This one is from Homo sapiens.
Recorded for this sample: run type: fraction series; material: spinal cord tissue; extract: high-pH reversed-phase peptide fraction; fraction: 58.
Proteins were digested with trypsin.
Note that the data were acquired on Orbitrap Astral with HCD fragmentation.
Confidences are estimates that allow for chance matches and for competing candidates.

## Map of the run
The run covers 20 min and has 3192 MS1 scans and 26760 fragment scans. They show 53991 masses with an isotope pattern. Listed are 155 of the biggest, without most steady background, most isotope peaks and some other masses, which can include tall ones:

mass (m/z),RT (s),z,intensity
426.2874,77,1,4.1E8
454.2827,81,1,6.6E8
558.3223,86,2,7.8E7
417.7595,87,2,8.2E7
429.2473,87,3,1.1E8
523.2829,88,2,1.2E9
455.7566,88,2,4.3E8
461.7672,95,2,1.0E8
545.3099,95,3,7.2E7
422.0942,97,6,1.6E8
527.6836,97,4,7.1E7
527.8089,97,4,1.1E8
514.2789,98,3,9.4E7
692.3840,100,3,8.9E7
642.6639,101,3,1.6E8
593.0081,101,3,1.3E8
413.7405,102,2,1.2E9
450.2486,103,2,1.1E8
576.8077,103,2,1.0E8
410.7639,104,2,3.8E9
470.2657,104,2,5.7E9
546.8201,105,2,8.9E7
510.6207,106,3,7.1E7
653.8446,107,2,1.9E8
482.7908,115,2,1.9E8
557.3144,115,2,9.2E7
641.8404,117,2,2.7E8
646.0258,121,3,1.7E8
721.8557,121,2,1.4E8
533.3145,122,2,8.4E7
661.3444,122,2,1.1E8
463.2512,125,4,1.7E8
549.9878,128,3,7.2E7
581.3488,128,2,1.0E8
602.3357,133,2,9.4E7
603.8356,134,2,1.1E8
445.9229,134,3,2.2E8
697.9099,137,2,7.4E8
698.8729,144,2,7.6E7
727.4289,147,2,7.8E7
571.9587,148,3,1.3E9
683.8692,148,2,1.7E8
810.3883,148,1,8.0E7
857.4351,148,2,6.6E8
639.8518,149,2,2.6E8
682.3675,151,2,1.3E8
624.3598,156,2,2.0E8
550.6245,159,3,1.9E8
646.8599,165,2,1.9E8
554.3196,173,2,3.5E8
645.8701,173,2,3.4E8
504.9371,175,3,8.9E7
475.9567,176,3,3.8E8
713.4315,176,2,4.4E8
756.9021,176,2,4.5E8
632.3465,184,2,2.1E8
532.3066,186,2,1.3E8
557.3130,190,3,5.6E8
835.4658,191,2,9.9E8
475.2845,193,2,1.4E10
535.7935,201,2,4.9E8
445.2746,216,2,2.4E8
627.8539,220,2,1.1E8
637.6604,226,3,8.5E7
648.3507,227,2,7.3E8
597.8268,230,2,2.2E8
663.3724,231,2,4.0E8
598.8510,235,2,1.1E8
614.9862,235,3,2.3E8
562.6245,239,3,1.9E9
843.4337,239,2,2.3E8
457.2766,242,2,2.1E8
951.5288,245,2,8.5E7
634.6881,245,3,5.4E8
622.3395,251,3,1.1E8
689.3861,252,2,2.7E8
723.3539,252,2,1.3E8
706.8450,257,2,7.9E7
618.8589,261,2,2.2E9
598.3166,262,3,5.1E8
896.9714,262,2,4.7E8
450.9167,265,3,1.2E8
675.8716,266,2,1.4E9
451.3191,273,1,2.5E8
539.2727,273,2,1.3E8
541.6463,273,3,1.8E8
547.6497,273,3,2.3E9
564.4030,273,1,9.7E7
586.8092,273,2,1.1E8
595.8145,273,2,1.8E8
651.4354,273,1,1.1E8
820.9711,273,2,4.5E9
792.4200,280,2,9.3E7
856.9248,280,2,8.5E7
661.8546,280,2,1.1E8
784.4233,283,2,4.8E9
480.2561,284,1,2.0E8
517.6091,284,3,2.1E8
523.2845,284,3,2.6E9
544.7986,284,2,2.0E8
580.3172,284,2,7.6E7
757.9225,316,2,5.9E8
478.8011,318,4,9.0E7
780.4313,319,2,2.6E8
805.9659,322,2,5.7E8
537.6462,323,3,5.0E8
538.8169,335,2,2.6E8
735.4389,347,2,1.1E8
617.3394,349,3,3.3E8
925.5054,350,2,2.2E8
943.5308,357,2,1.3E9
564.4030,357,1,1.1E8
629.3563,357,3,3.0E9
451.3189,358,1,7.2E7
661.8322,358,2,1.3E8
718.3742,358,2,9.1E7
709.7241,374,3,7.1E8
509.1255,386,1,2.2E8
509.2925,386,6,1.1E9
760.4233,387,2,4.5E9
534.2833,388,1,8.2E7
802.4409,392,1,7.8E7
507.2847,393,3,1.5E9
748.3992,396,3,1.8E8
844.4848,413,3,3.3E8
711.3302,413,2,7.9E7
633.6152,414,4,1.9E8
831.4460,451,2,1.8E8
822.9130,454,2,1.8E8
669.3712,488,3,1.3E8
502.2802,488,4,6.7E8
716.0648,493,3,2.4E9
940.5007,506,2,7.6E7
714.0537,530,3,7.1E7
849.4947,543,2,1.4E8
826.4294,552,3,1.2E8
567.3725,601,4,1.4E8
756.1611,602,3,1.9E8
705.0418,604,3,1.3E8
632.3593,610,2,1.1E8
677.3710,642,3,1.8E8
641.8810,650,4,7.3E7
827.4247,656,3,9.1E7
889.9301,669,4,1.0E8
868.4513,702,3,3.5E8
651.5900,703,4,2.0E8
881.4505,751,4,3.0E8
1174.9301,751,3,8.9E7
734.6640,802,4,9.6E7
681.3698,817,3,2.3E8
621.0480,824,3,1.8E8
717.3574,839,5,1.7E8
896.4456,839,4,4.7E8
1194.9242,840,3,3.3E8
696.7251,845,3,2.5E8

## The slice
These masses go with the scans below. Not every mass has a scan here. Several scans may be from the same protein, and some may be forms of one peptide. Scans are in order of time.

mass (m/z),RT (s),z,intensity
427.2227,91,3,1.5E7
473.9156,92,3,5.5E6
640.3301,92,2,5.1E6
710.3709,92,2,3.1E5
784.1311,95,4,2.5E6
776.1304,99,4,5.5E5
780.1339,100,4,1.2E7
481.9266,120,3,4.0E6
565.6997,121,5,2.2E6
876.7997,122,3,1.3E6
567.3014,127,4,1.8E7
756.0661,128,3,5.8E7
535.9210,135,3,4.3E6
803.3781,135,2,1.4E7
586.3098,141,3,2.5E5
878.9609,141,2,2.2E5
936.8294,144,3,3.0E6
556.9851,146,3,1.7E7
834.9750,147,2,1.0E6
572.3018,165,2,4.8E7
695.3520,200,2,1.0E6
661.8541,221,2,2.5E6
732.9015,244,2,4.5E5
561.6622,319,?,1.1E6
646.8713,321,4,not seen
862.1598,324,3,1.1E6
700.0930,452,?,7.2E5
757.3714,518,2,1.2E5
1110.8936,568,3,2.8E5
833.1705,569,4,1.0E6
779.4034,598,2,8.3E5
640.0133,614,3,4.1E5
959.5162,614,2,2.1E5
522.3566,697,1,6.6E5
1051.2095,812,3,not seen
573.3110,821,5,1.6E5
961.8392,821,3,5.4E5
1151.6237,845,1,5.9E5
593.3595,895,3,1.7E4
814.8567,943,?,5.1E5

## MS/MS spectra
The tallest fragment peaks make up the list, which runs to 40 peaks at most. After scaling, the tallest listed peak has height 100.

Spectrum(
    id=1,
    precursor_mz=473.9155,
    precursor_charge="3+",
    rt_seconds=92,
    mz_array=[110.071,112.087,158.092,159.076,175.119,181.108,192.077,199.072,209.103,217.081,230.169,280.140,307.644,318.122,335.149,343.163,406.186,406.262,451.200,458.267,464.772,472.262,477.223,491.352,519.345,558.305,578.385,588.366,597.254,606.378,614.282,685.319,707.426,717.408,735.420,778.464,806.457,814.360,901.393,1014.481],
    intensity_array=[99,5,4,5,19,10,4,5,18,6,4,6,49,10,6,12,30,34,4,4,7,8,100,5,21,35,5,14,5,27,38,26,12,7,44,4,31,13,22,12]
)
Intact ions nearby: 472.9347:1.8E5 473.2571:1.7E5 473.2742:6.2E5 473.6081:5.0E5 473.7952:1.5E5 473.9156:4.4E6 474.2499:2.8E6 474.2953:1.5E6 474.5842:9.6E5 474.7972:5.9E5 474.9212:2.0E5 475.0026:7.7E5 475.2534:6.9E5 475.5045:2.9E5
Explained peaks:
175.12 y1+
335.15 y2+
406.19 y3+
477.22 y4+
614.28 y5+
307.64 y5++
685.32 y6+
343.16 y6++
814.36 y7+
901.39 y8+
451.20 y8++
1014.48 y9+
406.26 b1+
519.35 b2+
606.38 b3+
735.42 b4+
806.46 b5+
472.26 b6++
158.09 y1-NH3+
318.12 y2-NH3+
597.25 y5-NH3+
588.37 b3-H2O+
717.41 b4-H2O+
491.35 a2+
578.39 a3+
707.43 a4+
778.46 a5+
181.11 internal AH-CO
199.07 internal SE-H2O
209.10 internal AH
217.08 internal SE
280.14 internal AHA
110.07 Imm-H
112.09 Imm-R-NH3
Putative peptide: (+304.21)-TLSEAHAAC(+57.02)R
Conf.: 99%
From: Hyaluronan and proteoglycan link protein 2 (HAPLN2, Q9GZV7)

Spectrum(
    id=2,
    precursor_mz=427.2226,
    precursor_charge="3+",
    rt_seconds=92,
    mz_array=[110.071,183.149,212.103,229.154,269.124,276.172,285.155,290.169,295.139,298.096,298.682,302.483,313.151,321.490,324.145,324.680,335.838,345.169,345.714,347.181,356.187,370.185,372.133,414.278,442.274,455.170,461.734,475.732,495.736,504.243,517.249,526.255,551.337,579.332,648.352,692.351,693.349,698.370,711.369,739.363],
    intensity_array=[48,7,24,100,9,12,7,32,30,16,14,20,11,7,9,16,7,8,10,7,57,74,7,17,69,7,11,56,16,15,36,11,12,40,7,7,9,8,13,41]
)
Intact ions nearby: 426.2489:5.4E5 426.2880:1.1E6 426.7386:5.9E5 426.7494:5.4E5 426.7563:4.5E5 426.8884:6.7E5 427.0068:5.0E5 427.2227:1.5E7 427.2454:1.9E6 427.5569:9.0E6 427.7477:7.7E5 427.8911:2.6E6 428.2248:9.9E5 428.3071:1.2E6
Explained peaks:
229.15 y2+
442.27 b1+
579.33 b2+
290.17 b2++
739.36 b3+
370.19 b3++
475.73 b5++
526.26 b6++
517.25 b6-H2O++
414.28 a1+
551.34 a2+
711.37 a3+
212.10 internal PN
295.14 internal PNT-H2O
298.10 internal HC(+57.02)
313.15 internal PNT
372.13 internal C(+57.02)PN
110.07 Imm-H
Putative peptide: (+304.21)-HHC(+57.02)PNTPI
Conf.: 90%
From: Ras-related C3 botulinum toxin substrate 1 (RAC1, P63000)

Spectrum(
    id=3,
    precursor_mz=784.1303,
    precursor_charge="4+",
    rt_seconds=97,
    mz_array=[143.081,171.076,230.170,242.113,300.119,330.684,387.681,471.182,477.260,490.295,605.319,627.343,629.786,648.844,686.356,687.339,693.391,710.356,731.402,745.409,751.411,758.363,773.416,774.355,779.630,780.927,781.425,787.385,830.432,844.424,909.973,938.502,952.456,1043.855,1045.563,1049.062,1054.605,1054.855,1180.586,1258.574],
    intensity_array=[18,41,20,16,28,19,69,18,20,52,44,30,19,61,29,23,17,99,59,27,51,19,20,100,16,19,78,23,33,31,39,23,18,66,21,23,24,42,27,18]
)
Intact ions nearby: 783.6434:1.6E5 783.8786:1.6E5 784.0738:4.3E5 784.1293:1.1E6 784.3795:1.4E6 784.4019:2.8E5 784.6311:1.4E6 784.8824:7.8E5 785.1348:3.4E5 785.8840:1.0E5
Explained peaks: no ion series assigned
Putative peptide: no peptide assigned

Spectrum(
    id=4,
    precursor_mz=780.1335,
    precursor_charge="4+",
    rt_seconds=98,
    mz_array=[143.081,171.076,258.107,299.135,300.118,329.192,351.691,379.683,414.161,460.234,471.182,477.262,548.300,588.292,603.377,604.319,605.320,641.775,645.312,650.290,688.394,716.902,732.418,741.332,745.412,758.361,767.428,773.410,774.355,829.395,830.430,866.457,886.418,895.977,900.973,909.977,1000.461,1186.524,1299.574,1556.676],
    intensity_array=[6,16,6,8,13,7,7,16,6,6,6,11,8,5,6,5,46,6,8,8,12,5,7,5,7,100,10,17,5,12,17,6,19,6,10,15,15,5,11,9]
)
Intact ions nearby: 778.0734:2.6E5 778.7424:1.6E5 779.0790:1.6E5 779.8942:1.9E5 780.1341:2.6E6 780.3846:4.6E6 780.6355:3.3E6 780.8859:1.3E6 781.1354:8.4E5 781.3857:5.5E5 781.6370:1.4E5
Explained peaks:
329.19 y3+
460.23 y4+
588.29 y5+
645.31 y6+
758.36 y7+
379.68 y7++
829.40 y8+
886.42 y9+
1000.46 y10+
1186.52 y12+
1299.57 y13+
650.29 y13++
1556.68 y16+
477.26 b2+
548.30 b3+
605.32 b4+
773.41 b6+
830.43 b7+
688.39 b9++
716.90 b10++
866.46 b13++
909.98 b14++
741.33 y7-NH3+
641.78 y13-NH3++
900.97 b14-H2O++
745.41 a6+
143.08 internal GP(+15.99)-CO
171.08 internal GP(+15.99)
258.11 internal P(+15.99)GS
299.14 internal P(+15.99)GQ
300.12 internal GEP(+15.99)
414.16 internal P(+15.99)GEN
471.18 internal P(+15.99)GENG
603.38 internal GP(+15.99)K(+304.21)
732.42 internal P(+15.99)K(+304.21)GE
Putative peptide: (+304.21)-GDAGPAGP(+15.99)K(+304.21)GEP(+15.99)GSP(+15.99)GENGAP(+15.99)GQMGPR
Conf.: 75%
From: Collagen alpha-1(I) chain (COL1A1, P02452), if the peptide is right

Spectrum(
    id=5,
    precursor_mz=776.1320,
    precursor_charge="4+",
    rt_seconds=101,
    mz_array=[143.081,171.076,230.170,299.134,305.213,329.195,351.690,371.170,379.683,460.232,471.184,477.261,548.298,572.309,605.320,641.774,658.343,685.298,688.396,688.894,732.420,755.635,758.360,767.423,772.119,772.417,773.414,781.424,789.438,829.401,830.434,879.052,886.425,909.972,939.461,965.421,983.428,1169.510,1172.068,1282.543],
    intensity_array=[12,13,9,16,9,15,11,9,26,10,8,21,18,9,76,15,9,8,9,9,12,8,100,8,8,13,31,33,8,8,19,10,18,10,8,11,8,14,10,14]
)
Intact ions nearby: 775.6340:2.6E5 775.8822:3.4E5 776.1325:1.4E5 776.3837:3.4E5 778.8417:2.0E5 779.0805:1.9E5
Explained peaks:
329.20 y3+
460.23 y4+
758.36 y7+
379.68 y7++
829.40 y8+
886.43 y9+
477.26 b2+
548.30 b3+
605.32 b4+
773.41 b6+
830.43 b7+
688.40 b9++
781.42 b11++
909.97 b14++
371.17 y7-NH3++
983.43 y10-NH3+
1169.51 y12-NH3+
772.42 b11-H2O++
143.08 internal GP(+15.99)-CO
171.08 internal GP(+15.99)
299.13 internal P(+15.99)GQ
732.42 internal P(+15.99)K(+304.21)GE
305.21 whole tag
688.89 b9++ isotope
Putative peptide: (+304.21)-GDAGPAGP(+15.99)K(+304.21)GEP(+15.99)GSPGENGAP(+15.99)GQMGPR
Conf.: 25%
Other possibilities: (+304.21)-GDAGPAGP(+15.99)K(+304.21)GEPGSP(+15.99)GENGAP(+15.99)GQMGPR (10%)
Localization is not certain.
From: Collagen alpha-1(I) chain (COL1A1, P02452), if the peptide is right

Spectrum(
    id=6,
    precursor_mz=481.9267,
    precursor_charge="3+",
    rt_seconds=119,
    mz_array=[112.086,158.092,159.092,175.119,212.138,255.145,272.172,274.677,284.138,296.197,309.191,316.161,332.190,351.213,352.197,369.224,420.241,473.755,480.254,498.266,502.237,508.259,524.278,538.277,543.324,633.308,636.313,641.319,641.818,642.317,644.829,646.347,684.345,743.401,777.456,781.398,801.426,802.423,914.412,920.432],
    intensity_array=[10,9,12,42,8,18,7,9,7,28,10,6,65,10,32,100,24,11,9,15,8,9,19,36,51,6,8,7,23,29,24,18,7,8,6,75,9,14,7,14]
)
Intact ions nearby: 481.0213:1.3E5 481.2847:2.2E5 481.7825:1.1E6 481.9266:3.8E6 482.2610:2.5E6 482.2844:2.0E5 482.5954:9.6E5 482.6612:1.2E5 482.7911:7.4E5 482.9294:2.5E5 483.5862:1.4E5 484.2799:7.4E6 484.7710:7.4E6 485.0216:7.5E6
Explained peaks:
175.12 y1+
272.17 y2+
369.22 y3+
498.27 y4+
684.35 y5+
781.40 y6+
274.68 b2++
332.19 b3++
473.76 b5++
538.28 b6++
158.09 y1-NH3+
255.15 y2-NH3+
351.21 y3-H2O+
352.20 y3-NH3+
480.25 y4-H2O+
646.35 b3-NH3+
743.40 b4-NH3+
284.14 internal PW
112.09 Imm-R-NH3
159.09 Imm-W
Putative peptide: (+304.21)-SRDPWEPPR
Conf.: 99%
From: Nestin (NES, P48681)

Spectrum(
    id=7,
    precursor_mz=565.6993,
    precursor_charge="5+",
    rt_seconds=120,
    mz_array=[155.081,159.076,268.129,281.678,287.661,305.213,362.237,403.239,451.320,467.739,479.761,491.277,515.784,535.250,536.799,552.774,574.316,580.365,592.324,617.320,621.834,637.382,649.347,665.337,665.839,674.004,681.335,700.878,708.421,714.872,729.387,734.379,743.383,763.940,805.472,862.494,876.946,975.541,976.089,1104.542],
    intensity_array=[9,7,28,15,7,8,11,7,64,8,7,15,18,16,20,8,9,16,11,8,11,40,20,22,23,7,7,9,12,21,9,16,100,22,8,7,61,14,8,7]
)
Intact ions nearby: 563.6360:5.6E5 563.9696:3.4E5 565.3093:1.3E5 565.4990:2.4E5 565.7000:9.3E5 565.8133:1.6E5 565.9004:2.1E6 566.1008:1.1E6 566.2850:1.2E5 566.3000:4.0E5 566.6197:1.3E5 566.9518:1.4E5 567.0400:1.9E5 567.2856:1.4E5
Explained peaks:
451.32 y1+
580.37 y2+
637.38 y3+
708.42 y4+
805.47 y5+
403.24 y5++
862.49 y6+
975.54 y7+
536.80 y8++
621.83 y10++
362.24 b1+
491.28 b2+
592.32 b3+
649.35 b4+
515.78 b8++
665.34 b11++
714.87 b12++
743.38 b13++
876.95 b16++
281.68 y2-H2O++
479.76 y7-NH3++
574.32 b3-H2O+
734.38 b13-H2O++
155.08 internal GP
159.08 internal TG
268.13 internal GPP(+15.99)
535.25 internal PP(+15.99)GPP(+15.99)G
305.21 whole tag
665.84 b11++ isotope
Putative peptide: (+304.21)-GETGPAGRP(+15.99)GEVGPP(+15.99)GPP(+15.99)GPAGEK(+304.21)
Conf.: 70%
From: Collagen alpha-1(I) chain (COL1A1, P02452), if the peptide is right

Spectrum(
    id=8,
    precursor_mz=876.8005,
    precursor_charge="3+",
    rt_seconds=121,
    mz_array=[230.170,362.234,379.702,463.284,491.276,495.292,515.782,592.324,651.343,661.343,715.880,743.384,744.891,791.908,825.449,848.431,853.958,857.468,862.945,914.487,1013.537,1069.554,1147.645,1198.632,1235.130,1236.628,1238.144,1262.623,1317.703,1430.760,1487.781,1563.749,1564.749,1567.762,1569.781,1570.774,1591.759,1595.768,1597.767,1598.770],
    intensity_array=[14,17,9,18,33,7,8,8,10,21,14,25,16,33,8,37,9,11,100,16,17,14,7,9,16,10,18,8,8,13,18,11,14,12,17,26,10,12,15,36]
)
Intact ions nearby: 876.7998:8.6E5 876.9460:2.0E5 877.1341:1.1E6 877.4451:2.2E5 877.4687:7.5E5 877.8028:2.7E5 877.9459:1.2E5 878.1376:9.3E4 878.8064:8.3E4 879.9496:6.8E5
Explained peaks:
1147.65 y8+
1317.70 y10+
1430.76 y11+
715.88 y11++
1487.78 y12+
1069.55 y19++
362.23 b1+
491.28 b2+
661.34 b4+
857.47 b6+
914.49 b7+
1198.63 b10+
463.28 a2+
Putative peptide: (+304.21)-GEP(+15.99)GPVGVQGP(+15.99)P(+15.99)GPAGEEGK(+304.21)R
Conf.: 40%
From: Collagen alpha-1(I) chain (COL1A1, P02452), if the peptide is right

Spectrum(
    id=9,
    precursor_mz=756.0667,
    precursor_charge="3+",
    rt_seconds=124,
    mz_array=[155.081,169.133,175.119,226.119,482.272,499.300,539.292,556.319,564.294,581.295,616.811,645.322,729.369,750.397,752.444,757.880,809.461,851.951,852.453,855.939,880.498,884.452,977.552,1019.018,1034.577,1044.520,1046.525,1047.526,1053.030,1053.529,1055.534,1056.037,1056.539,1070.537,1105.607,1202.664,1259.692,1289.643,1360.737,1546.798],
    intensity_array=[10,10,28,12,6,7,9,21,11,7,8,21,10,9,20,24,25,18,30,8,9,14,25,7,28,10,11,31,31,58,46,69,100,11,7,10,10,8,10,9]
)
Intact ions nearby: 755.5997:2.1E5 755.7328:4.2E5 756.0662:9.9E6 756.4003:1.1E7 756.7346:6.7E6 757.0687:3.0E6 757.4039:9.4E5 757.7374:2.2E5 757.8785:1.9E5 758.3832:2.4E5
Explained peaks:
175.12 y1+
499.30 y5+
556.32 y6+
752.44 y8+
809.46 y9+
880.50 y10+
977.55 y11+
1034.58 y12+
1105.61 y13+
1202.66 y14+
1259.69 y15+
1360.74 y16+
1546.80 y18+
851.95 y19++
564.29 b3+
581.30 b9++
616.81 b10++
1289.64 b11+
645.32 b11++
729.37 b13++
757.88 b14++
855.94 b16++
884.45 b17++
482.27 y5-NH3+
539.29 y6-NH3+
750.40 parent-NH3+++
155.08 internal GP
226.12 internal GPA
852.45 y19++ isotope
Putative peptide: (+304.21)-SGDRGETGPAGPAGPVGPVGAR
Conf.: 99%
From: Collagen alpha-1(I) chain (COL1A1, P02452)

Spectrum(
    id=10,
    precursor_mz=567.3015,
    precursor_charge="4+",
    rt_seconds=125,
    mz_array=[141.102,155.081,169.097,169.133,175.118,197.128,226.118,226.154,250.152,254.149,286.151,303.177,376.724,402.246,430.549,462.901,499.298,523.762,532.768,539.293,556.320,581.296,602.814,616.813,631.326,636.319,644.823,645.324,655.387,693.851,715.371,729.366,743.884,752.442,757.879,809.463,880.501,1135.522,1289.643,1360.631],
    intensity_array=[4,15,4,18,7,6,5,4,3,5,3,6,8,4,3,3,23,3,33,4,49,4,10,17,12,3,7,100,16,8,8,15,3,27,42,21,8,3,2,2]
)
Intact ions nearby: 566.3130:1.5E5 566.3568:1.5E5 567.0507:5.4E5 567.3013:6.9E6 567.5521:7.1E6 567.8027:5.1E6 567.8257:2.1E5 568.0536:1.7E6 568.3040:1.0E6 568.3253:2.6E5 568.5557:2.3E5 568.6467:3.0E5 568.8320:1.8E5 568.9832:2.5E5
Same neutral mass as scan 9, at another charge and at about the same time. Shared peaks include scan 9's b13++, b14++, y1+, y5+, y6+, y8+, y9+ and y10+.
Explained peaks:
175.12 y1+
303.18 y3+
402.25 y4+
499.30 y5+
250.15 y5++
556.32 y6+
655.39 y7+
752.44 y8+
376.72 y8++
809.46 y9+
880.50 y10+
532.77 b8++
581.30 b9++
616.81 b10++
1289.64 b11+
645.32 b11++
693.85 b12++
729.37 b13++
757.88 b14++
286.15 y3-NH3+
539.29 y6-NH3+
523.76 b8-H2O++
636.32 b11-H2O++
141.10 internal PA-CO
155.08 internal GP
169.10 internal PA
169.13 internal PV-CO
197.13 internal PV
226.12 internal GPA
254.15 internal GPV
Putative peptide: (+304.21)-SGDRGETGPAGPAGPVGPVGAR
Conf.: 99%
From: Collagen alpha-1(I) chain (COL1A1, P02452)

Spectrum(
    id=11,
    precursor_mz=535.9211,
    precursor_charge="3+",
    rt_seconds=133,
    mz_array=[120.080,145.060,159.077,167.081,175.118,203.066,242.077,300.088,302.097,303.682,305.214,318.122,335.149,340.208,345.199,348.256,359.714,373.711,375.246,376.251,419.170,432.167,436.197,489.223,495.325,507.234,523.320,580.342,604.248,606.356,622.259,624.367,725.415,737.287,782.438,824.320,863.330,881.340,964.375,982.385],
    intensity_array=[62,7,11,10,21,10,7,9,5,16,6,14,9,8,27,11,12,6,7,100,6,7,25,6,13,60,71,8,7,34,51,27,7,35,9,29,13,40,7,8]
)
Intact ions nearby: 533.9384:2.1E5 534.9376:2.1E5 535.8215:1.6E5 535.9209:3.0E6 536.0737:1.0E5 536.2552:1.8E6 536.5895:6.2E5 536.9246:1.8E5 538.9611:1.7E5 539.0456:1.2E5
Explained peaks:
175.12 y1+
335.15 y2+
436.20 y3+
507.23 y4+
622.26 y5+
737.29 y6+
824.32 y7+
881.34 y8+
982.39 y9+
376.25 b1+
523.32 b2+
624.37 b3+
725.42 b4+
782.44 b5+
318.12 y2-NH3+
419.17 y3-NH3+
489.22 y4-H2O+
604.25 y5-H2O+
863.33 y8-H2O+
432.17 y8-H2O++
964.38 y9-H2O+
606.36 b3-H2O+
348.26 a1+
495.33 a2+
145.06 internal GS
159.08 internal TG
203.07 internal SD
302.10 internal DDA
120.08 Imm-F
305.21 whole tag
Putative peptide: (+304.21)-AFTTGSDDATC(+57.02)R
Conf.: 99%
From: Guanine nucleotide-binding protein G(I)/G(S)/G(T) subunit beta-2 (GNB2, P62879)

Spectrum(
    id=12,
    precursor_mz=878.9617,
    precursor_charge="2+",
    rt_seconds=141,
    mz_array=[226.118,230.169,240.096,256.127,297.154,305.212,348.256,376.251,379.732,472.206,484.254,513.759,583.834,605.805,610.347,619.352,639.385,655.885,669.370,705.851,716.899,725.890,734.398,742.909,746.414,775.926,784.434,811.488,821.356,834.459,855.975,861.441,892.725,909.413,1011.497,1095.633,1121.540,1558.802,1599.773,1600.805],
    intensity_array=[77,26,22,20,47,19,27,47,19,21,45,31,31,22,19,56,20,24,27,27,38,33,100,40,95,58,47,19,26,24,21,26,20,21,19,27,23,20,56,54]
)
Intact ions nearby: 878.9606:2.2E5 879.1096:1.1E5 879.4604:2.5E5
Explained peaks:
746.41 y7+
861.44 y8+
376.25 b1+
1011.50 b7+
1121.54 b8-H2O+
348.26 a1+
639.39 a3+
305.21 whole tag
Putative peptide: (+304.21)-AYQTGADQASITAR
Conf.: 60%
From: Diablo IAP-binding mitochondrial protein (DIABLO, Q9NR28), if the peptide is right

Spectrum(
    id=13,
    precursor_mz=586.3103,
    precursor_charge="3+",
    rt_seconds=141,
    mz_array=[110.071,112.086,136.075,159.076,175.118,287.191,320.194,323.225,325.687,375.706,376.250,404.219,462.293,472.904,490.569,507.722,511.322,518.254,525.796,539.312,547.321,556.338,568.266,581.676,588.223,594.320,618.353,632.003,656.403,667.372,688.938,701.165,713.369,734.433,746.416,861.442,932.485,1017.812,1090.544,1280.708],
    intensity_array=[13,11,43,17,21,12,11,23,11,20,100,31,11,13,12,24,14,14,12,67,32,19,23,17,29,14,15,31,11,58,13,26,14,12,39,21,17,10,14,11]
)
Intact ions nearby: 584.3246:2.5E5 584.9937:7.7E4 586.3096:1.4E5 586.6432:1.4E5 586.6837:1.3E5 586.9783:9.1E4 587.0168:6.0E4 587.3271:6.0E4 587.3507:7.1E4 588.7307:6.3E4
Explained peaks:
175.12 y1+
547.32 y5+
618.35 y6+
746.42 y7+
861.44 y8+
932.49 y9+
1090.54 y11+
376.25 b1+
539.31 b2+
667.37 b3+
511.32 a2+
159.08 internal TG
112.09 Imm-R-NH3
136.08 Imm-Y
Putative peptide: (+304.21)-AYQTGADQASITAR
Conf.: 99%
From: Diablo IAP-binding mitochondrial protein (DIABLO, Q9NR28)

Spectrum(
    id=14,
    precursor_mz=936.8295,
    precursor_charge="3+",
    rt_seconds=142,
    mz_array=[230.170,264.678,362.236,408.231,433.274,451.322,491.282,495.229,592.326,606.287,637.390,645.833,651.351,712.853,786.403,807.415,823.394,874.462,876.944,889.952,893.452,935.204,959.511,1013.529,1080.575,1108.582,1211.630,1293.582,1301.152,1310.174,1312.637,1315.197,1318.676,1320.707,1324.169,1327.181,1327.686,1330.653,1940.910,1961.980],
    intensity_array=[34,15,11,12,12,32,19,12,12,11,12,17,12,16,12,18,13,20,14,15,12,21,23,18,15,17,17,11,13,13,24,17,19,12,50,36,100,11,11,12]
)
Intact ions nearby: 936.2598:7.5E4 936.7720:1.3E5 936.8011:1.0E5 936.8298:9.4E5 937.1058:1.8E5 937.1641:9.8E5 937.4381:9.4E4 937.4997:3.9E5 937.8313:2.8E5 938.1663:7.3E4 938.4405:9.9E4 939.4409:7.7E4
Explained peaks:
451.32 y1+
637.39 y3+
889.95 y16++
1080.58 y20++
362.24 b1+
491.28 b2+
592.33 b3+
874.46 b7+
876.94 b16++
959.51 y17-NH3++
1013.53 b8-NH3+
1312.64 b11-NH3+
Putative peptide: (+304.21)-GETGPAGRP(+15.99)GEVGPP(+15.99)GPPGPAGEK(+304.21)
Conf.: 30%
From: Collagen alpha-1(I) chain (COL1A1, P02452), if the peptide is right

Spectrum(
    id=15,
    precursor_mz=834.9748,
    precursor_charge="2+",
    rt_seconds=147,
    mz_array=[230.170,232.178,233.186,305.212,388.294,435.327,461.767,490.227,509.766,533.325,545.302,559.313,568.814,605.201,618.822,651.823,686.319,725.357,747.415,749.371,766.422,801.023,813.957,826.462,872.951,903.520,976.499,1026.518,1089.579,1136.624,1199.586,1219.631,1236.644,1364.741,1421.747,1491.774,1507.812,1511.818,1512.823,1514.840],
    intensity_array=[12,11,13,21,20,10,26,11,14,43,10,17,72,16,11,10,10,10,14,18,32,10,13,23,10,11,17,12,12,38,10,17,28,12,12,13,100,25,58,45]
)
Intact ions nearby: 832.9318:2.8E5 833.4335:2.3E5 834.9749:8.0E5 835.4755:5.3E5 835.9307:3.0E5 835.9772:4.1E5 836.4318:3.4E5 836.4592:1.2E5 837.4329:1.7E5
Explained peaks:
766.42 y4+
461.77 y5++
1136.62 y7+
568.81 y7++
533.33 b2+
747.42 b4+
903.52 b5+
1089.58 b7+
545.30 b7++
826.46 parent-NH3++
305.21 whole tag
Putative peptide: (+304.21)-IDVDRGEEK(+304.21)
Conf.: 95%
From: Aquaporin-4 (AQP4, P55087)

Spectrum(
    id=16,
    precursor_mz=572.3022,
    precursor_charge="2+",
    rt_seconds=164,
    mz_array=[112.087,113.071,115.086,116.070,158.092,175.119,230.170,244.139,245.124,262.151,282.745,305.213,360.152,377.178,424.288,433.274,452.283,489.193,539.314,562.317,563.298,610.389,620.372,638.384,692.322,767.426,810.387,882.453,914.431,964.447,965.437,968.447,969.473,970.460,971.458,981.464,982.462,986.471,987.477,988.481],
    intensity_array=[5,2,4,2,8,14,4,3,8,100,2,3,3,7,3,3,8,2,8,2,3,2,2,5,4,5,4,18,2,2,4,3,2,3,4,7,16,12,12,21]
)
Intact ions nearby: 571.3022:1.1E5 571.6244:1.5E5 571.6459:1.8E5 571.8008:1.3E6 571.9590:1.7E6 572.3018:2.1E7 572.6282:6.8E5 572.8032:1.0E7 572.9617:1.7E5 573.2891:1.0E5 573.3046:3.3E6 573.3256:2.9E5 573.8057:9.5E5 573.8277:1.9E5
Explained peaks:
175.12 y1+
262.15 y2+
377.18 y3+
692.32 y6+
452.28 b1+
539.31 b2+
638.38 b3+
767.43 b4+
882.45 b5+
158.09 y1-NH3+
244.14 y2-H2O+
245.12 y2-NH3+
360.15 y3-NH3+
489.19 y4-NH3+
620.37 b3-H2O+
424.29 a1+
610.39 a3+
563.30 parent-H2O++
112.09 Imm-R-NH3
305.21 whole tag
Putative peptide: (+304.21)-FSVEDSR
Conf.: 99%
From: Tenascin-R (TNR, Q92752)

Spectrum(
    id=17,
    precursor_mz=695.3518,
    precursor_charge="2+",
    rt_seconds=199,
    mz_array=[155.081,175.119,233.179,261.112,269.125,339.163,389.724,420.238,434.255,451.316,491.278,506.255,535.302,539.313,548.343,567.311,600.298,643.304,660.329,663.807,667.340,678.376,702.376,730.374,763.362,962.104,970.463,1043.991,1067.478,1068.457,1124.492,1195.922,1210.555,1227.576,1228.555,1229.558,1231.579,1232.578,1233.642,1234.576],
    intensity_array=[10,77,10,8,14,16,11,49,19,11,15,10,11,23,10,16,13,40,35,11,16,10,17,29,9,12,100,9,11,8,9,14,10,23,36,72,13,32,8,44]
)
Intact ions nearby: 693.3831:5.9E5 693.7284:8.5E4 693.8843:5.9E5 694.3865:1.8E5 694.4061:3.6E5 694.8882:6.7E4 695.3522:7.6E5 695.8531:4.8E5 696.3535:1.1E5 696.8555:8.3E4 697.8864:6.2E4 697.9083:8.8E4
Explained peaks:
175.12 y1+
506.26 y4+
660.33 y6+
970.46 y8+
420.24 b1+
567.31 b2+
730.37 b3+
643.30 y6-NH3+
539.31 a2+
702.38 a3+
155.08 internal PG
Putative peptide: (+304.21)-DFYPGTTER
Conf.: 99%
From: RNA-binding protein Nova-1 (NOVA1, P51513) (or a close relative)

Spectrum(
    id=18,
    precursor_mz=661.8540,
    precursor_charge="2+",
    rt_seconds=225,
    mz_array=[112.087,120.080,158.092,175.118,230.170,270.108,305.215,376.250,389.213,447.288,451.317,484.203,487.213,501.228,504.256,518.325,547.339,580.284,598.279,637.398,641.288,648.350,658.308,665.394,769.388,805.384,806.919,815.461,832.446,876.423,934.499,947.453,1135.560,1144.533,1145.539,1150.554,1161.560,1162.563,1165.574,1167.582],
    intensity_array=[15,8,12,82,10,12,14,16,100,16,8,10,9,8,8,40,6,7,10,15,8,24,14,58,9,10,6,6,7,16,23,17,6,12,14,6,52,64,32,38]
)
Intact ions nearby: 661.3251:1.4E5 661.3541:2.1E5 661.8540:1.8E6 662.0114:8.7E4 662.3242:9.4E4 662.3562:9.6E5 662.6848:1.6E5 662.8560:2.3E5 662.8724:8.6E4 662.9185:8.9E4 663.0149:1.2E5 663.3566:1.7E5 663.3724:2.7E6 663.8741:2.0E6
Explained peaks:
175.12 y1+
389.21 y3+
658.31 y6+
805.38 y7+
876.42 y8+
947.45 y9+
376.25 b1+
447.29 b2+
518.33 b3+
665.39 b4+
934.50 b7+
158.09 y1-NH3+
487.21 y4-NH3+
641.29 y6-NH3+
637.40 a4+
270.11 internal PGD
484.20 internal PGDVD
112.09 Imm-R-NH3
120.08 Imm-F
305.22 whole tag
Putative peptide: (+304.21)-AAAFPGDVDR
Conf.: 99%
From: Glycogen phosphorylase, muscle form (PYGM, P11217)

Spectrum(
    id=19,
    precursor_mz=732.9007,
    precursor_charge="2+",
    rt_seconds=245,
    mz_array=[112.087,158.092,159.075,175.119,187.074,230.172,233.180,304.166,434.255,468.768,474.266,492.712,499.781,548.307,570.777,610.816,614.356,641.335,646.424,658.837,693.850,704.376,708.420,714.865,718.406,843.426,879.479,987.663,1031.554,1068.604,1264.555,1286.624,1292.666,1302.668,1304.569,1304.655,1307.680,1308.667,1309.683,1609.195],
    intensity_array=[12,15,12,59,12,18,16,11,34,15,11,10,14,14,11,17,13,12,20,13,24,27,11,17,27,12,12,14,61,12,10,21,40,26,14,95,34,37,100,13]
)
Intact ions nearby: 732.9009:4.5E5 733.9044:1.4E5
Explained peaks:
175.12 y1+
304.17 y2+
474.27 y4+
1031.55 y10+
434.26 b1+
548.31 b2+
718.41 b4+
158.09 y1-NH3+
112.09 Imm-R-NH3
Putative peptide: (+304.21)-ENLGVSSLGER
Conf.: 99%
From: Deoxynucleoside triphosphate triphosphohydrolase SAMHD1 (SAMHD1, Q9Y3Z3)

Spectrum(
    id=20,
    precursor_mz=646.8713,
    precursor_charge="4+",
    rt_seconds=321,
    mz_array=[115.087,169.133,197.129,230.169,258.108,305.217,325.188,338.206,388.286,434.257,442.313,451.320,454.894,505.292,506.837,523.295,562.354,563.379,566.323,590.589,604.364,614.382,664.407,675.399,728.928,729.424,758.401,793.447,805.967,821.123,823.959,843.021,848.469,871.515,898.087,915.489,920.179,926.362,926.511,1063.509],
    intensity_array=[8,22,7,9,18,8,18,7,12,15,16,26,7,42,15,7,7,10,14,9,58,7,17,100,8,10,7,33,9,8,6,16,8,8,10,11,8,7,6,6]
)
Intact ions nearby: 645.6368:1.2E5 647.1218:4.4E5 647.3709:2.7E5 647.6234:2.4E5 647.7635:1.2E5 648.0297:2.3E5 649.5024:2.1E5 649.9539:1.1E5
Explained peaks:
451.32 y1+
442.31 y2++
506.84 y3++
563.38 y4++
664.41 y6++
728.93 y7++
793.45 y8++
434.26 b1+
505.29 b2+
604.36 b3+
675.40 b4+
871.52 b6+
848.47 y9-H2O++
169.13 internal PV-CO
197.13 internal PV
258.11 internal QE
325.19 internal PVQ
562.35 internal EK(+304.21)
305.22 whole tag
729.42 y7++ isotope
Putative peptide: (+304.21)-EAVAPVQEESDLEK(+304.21)K(+304.21)
Conf.: 99%
From: Cytoplasmic dynein 1 intermediate chain 2 (DYNC1I2, Q13409)

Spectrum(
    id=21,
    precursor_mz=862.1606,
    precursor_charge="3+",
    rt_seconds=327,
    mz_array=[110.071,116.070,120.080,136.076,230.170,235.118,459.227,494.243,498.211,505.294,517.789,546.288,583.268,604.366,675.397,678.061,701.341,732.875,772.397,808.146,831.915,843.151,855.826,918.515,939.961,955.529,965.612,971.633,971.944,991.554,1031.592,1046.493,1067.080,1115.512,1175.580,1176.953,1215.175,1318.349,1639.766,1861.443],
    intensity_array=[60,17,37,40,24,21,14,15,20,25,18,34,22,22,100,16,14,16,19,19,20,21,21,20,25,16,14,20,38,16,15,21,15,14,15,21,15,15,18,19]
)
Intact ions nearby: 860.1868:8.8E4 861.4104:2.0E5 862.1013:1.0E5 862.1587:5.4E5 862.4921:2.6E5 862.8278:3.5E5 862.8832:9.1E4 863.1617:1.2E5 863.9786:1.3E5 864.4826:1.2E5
The same neutral mass as scan 20, at another charge and at about the same time. The peaks in common include scan 20's b2+, b3+ and b4+.
Explained peaks:
955.53 y11++
505.29 b2+
604.37 b3+
675.40 b4+
1031.59 y13-H2O++
Putative peptide: (+304.21)-EAVAPVQEESDLEK(+304.21)K(+304.21)
Conf.: 60%
From: Cytoplasmic dynein 1 intermediate chain 2 (DYNC1I2, Q13409), if the peptide is right

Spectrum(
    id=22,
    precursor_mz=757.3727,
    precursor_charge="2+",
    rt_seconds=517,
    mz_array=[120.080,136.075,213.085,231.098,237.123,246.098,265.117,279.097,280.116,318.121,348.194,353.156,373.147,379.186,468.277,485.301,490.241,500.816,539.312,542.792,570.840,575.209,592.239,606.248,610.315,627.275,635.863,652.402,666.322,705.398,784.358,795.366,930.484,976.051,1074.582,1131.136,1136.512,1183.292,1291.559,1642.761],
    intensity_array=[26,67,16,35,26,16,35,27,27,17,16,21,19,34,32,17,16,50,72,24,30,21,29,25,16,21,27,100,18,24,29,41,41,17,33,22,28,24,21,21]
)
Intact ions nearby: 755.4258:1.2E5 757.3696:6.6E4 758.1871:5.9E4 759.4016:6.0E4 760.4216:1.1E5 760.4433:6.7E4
Explained peaks:
468.28 b1+
539.31 b2+
652.40 b3+
930.48 b5+
231.10 y2-H2O+
348.19 internal ALY
136.08 Imm-Y
Putative peptide: (+304.21)-YALYDATYET
Conf.: 35%
From: Cofilin-1 (CFL1, P23528) (or a close relative), if the peptide is right

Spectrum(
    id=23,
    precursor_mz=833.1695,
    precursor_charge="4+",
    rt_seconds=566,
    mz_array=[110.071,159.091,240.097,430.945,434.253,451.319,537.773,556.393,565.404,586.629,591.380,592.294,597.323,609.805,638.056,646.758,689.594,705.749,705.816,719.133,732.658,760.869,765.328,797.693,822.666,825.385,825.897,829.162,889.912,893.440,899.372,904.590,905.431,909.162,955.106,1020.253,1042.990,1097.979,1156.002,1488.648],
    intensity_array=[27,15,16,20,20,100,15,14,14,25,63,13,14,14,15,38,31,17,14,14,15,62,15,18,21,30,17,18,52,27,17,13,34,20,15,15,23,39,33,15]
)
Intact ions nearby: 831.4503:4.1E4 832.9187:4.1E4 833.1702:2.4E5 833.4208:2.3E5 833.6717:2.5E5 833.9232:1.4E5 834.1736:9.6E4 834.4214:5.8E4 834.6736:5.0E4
Explained peaks:
451.32 y1+
434.25 b1+
597.32 b2+
760.87 b9++
825.39 b10++
889.91 b11++
1097.98 b14++
591.38 y2-NH3+
904.59 y5-NH3+
110.07 Imm-H
159.09 Imm-W
Putative peptide: (+304.21)-EYLQTHWEEEEC(+57.02)QQDVSLLR(+0.98)K(+304.21)
Conf.: 40%
From: Enolase-phosphatase E1 (ENOPH1, Q9UHY7), if the peptide is right

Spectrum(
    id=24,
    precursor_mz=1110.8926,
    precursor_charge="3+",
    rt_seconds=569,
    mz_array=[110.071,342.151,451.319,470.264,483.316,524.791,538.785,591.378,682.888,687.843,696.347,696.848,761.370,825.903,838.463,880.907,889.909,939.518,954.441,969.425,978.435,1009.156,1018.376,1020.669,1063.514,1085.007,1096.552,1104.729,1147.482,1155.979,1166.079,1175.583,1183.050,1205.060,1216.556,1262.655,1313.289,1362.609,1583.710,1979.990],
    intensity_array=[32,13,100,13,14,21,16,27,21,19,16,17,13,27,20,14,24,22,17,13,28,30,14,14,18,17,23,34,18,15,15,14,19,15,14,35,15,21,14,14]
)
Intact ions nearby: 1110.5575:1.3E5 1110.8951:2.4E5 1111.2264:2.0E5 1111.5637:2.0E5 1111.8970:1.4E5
Explained peaks:
451.32 y1+
838.46 b4+
939.52 b5+
538.79 b6++
1262.66 b7+
696.35 b8++
889.91 b11++
1155.98 b15++
687.84 b8-NH3++
880.91 b11-H2O++
1147.48 b15-NH3++
110.07 Imm-H
696.85 b8++ isotope
Putative peptide: (+304.21)-EYLQTHWEEEEC(+57.02)Q(+0.98)QDVSLLRK(+304.21) via the M+1 peak
Conf.: 30%
Other possibilities: (+304.21)-EYLQTHWEEEEC(+57.02)QQ(+0.98)DVSLLRK(+304.21) via the M+1 peak (25%)
From: Enolase-phosphatase E1 (ENOPH1, Q9UHY7), if the peptide is right

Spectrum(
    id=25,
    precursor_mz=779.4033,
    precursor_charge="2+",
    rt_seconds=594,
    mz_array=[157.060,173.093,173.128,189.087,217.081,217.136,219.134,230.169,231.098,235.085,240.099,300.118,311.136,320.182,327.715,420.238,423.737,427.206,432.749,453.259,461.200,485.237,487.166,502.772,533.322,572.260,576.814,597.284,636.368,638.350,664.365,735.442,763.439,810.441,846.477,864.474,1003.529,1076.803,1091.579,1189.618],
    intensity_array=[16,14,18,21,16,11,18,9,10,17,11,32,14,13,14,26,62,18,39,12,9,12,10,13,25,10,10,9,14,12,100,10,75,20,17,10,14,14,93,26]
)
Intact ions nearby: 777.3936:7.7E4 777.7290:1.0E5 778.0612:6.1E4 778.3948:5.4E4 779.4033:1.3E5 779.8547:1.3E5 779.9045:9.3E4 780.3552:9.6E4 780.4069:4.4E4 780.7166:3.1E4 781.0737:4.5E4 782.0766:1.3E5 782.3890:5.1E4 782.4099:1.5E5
Explained peaks:
219.13 y2+
320.18 y3+
420.24 b1+
533.32 b2+
664.37 b3+
763.44 b4+
864.47 b5+
846.48 b5-H2O+
1091.58 b8-H2O+
636.37 a3+
735.44 a4+
173.09 internal TA
189.09 internal TS
217.08 internal SE
231.10 internal ET
Putative peptide: (+304.21)-DLMVTASSETSI
Conf.: 99%
From: Tenascin-R (TNR, Q92752)

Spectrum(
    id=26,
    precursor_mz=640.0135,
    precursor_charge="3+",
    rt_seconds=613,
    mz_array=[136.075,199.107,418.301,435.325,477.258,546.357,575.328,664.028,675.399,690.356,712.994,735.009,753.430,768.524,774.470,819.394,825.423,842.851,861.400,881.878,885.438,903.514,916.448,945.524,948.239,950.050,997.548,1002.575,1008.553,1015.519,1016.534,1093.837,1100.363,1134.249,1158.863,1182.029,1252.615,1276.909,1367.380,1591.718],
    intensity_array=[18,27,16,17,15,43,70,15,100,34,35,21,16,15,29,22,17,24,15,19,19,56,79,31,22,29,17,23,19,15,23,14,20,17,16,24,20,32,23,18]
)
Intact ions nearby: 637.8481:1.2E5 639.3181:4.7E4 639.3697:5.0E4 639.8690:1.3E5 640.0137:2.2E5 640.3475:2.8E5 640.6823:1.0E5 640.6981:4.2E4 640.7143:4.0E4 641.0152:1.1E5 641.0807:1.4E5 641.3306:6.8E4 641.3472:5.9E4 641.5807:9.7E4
Explained peaks:
575.33 y5+
690.36 y6+
819.39 y7+
916.45 y8+
1015.52 y9+
418.30 b1+
546.36 b2+
675.40 b3+
774.47 b4+
903.51 b5+
1002.58 b6+
Putative peptide: (+304.21)-LQEVEVPEDFGPVR
Conf.: 99%
From: Echinoderm microtubule-associated protein-like 2 (EML2, O95834)

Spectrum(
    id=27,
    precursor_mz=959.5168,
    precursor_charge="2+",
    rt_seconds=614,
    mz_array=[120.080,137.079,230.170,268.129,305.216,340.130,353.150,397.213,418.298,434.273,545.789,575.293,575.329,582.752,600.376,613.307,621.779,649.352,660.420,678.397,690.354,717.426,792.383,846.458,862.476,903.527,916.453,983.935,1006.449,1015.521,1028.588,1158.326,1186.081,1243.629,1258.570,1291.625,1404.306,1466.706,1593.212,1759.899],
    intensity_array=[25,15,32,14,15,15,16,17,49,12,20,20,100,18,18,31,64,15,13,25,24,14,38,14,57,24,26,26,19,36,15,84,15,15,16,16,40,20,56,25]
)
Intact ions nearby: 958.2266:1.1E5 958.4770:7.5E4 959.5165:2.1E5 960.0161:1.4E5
Same neutral mass as scan 26, in a different charge state and at about the same time. The peaks in common include scan 26's b1+, y5+, y6+, y8+ and y9+.
Explained peaks:
575.33 y5+
690.35 y6+
916.45 y8+
1015.52 y9+
1243.63 y11+
418.30 b1+
613.31 y11-H2O++
120.08 Imm-F
305.22 whole tag
Putative peptide: (+304.21)-LQEVEVPEDFGPVR
Conf.: 90%
From: Echinoderm microtubule-associated protein-like 2 (EML2, O95834)

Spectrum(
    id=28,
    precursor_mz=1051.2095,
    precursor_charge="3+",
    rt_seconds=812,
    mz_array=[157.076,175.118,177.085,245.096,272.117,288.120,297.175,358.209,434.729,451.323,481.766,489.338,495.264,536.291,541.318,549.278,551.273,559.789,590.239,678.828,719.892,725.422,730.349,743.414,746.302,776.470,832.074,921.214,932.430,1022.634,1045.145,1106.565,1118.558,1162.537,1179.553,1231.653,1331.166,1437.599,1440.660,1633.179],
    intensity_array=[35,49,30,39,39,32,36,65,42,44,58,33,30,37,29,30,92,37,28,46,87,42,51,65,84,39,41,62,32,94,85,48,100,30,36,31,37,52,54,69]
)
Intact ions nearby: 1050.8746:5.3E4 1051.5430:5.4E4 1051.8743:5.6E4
Explained peaks:
175.12 y1+
549.28 y4+
489.34 b2+
1118.56 b7+
1231.65 b8+
932.43 y8-H2O+
Putative peptide: (+304.21)-ALEEQNELLSAELGGLRAQSADTSWR via the M+3 peak
Conf.: 30%
Other possibilities: (+304.21)-ALEEQNELLSAELGGLRAQ(+0.98)SADTSWR via the M+2 peak (25%)
Deamidation and a 13C precursor both add about 1 Da.
From: Nestin (NES, P48681), if the peptide is right

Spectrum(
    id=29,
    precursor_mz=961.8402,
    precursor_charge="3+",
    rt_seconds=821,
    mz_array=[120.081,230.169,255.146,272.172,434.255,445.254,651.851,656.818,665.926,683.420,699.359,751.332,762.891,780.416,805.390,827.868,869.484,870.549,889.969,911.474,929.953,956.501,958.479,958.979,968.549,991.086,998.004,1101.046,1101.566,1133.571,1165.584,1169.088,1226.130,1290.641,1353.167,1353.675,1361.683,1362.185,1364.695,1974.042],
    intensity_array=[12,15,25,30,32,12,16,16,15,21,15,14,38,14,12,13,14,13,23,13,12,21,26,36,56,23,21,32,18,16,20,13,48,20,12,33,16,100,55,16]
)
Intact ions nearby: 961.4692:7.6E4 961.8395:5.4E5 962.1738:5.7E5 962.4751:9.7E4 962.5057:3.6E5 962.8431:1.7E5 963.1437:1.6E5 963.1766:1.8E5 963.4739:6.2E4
Explained peaks:
272.17 y2+
683.42 y6+
869.48 y8+
968.55 y9+
889.97 y16++
998.00 y18++
1133.57 y21++
1169.09 y22++
434.26 b1+
1290.64 b10+
255.15 y2-NH3+
1364.70 y12-NH3+
Putative peptide: (+304.21)-EIAVGDSEGQIVIYDVGEQIAVPR plus a sodium ion in place of a proton (+21.982 Da), site not determined
Conf.: 40%
From: Cytoplasmic dynein 1 intermediate chain 2 (DYNC1I2, Q13409), if the peptide is right

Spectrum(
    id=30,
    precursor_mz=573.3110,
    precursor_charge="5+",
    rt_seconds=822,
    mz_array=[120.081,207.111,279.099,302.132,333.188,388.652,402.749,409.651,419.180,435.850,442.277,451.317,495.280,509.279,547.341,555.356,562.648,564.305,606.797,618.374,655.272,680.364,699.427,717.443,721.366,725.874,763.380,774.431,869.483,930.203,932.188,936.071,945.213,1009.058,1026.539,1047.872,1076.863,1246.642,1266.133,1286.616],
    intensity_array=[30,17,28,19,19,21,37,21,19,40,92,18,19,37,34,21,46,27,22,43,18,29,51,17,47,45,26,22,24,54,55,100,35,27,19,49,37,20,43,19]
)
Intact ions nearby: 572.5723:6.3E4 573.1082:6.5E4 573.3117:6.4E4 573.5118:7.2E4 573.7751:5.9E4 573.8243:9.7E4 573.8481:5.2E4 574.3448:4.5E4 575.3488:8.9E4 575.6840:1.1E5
Explained peaks:
442.28 y4+
555.36 y5+
869.48 y8+
1246.64 y11+
680.36 y12++
547.34 b2+
618.37 b3+
717.44 b4+
699.43 b4-H2O+
Putative peptide: (+304.21)-EIAVGDSEGQIVIYDVGEQIAVPR via the M+1 peak
Conf.: 90%
From: Cytoplasmic dynein 1 intermediate chain 2 (DYNC1I2, Q13409)

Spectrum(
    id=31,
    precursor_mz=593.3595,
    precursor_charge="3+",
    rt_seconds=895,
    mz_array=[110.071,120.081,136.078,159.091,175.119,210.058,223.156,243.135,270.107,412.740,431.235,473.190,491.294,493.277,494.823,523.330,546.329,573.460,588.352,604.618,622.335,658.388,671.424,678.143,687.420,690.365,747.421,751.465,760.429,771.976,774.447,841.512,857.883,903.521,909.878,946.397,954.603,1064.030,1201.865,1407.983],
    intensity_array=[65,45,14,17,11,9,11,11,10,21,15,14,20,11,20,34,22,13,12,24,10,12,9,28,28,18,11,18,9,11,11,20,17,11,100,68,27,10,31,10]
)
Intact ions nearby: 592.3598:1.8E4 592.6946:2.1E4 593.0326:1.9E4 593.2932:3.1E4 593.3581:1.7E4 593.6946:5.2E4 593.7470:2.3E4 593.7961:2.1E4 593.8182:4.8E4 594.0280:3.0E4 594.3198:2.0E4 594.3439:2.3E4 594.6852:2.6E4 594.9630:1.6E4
Explained peaks:
175.12 y1+
841.51 y7+
954.60 y8+
546.33 y9++
491.29 b1+
588.35 b2+
687.42 b3+
412.74 b4++
493.28 internal HLLE
110.07 Imm-H
159.09 Imm-W
Putative peptide: (+304.21)-WPVHLLETLLPR
Conf.: 99%
From: Glycogen phosphorylase, muscle form (PYGM, P11217)

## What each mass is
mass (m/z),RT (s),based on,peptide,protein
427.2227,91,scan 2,(+304.21)-HHC(+57.02)PNTPI,RAC1
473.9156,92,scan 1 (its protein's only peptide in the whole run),(+304.21)-TLSEAHAAC(+57.02)R,HAPLN2 (rests on one peptide)
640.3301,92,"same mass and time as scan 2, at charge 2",(+304.21)-HHC(+57.02)PNTPI,RAC1
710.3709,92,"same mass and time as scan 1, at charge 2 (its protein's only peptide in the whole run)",(+304.21)-TLSEAHAAC(+57.02)R,HAPLN2 (rests on one peptide)
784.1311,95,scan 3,not assigned,-
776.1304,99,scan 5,(+304.21)-GDAGPAGP(+15.99)K(+304.21)GEP(+15.99)GSPGENGAP(+15.99)GQMGPR (only a guess),"COL1A1, if the peptide is right"
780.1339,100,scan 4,(+304.21)-GDAGPAGP(+15.99)K(+304.21)GEP(+15.99)GSP(+15.99)GENGAP(+15.99)GQMGPR (uncertain),"COL1A1, if the peptide is right"
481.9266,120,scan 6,(+304.21)-SRDPWEPPR,NES
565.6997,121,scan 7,(+304.21)-GETGPAGRP(+15.99)GEVGPP(+15.99)GPP(+15.99)GPAGEK(+304.21) (uncertain),"COL1A1, if the peptide is right"
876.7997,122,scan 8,(+304.21)-GEP(+15.99)GPVGVQGP(+15.99)P(+15.99)GPAGEEGK(+304.21)R (only a guess),"COL1A1, if the peptide is right"
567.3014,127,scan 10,(+304.21)-SGDRGETGPAGPAGPVGPVGAR,COL1A1
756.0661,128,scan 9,(+304.21)-SGDRGETGPAGPAGPVGPVGAR,COL1A1
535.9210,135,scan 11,(+304.21)-AFTTGSDDATC(+57.02)R,GNB2
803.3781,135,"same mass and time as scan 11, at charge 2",(+304.21)-AFTTGSDDATC(+57.02)R,GNB2
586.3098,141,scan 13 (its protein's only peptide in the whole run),(+304.21)-AYQTGADQASITAR,DIABLO (rests on one peptide)
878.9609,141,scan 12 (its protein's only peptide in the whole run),(+304.21)-AYQTGADQASITAR (uncertain),"DIABLO, if the peptide is right (rests on one peptide)"
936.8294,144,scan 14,(+304.21)-GETGPAGRP(+15.99)GEVGPP(+15.99)GPPGPAGEK(+304.21) (only a guess),"COL1A1, if the peptide is right"
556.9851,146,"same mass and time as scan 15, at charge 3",(+304.21)-IDVDRGEEK(+304.21),AQP4
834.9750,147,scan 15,(+304.21)-IDVDRGEEK(+304.21),AQP4
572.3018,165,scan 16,(+304.21)-FSVEDSR,TNR
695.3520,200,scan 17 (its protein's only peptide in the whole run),(+304.21)-DFYPGTTER,NOVA1 (or a close relative) (rests on one peptide)
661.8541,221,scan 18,(+304.21)-AAAFPGDVDR,PYGM
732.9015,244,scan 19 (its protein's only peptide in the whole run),(+304.21)-ENLGVSSLGER,SAMHD1 (rests on one peptide)
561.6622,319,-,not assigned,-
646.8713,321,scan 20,(+304.21)-EAVAPVQEESDLEK(+304.21)K(+304.21),DYNC1I2
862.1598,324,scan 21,(+304.21)-EAVAPVQEESDLEK(+304.21)K(+304.21) (uncertain),"DYNC1I2, if the peptide is right"
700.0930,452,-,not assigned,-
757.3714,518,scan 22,(+304.21)-YALYDATYET (only a guess),"CFL1 (or a close relative), if the peptide is right"
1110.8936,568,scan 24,(+304.21)-EYLQTHWEEEEC(+57.02)Q(+0.98)QDVSLLRK(+304.21) via the M+1 peak (only a guess),"ENOPH1, if the peptide is right"
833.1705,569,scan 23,(+304.21)-EYLQTHWEEEEC(+57.02)QQDVSLLR(+0.98)K(+304.21) (only a guess),"ENOPH1, if the peptide is right"
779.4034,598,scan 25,(+304.21)-DLMVTASSETSI,TNR
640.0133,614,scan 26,(+304.21)-LQEVEVPEDFGPVR,EML2
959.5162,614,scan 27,(+304.21)-LQEVEVPEDFGPVR,EML2
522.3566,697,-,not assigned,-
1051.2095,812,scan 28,(+304.21)-ALEEQNELLSAELGGLRAQSADTSWR via the M+3 peak (only a guess),"NES, if the peptide is right"
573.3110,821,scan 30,(+304.21)-EIAVGDSEGQIVIYDVGEQIAVPR via the M+1 peak,DYNC1I2
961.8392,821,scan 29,"(+304.21)-EIAVGDSEGQIVIYDVGEQIAVPR, carrying a sodium ion in place of a proton (+21.982 Da) at an undetermined site (only a guess)","DYNC1I2, if the peptide is right"
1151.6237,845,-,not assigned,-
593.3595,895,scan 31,(+304.21)-WPVHLLETLLPR,PYGM
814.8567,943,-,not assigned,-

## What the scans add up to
- Scans 16 and 25: 2 peptides of Tenascin-R (TNR, Q92752). These scans cover residues 691-702 and 1244-1250 of its 1358 residues.
- Scans 18 and 31: 2 peptides of Glycogen phosphorylase, muscle form (PYGM, P11217). These scans cover residues 388-399 and 416-425 of its 842 residues.
- Scans 20 and 30: 2 peptides of Cytoplasmic dynein 1 intermediate chain 2 (DYNC1I2, Q13409). These scans cover residues 42-56 and 584-607 of its 638 residues. Scans 21 and 29 may belong here too.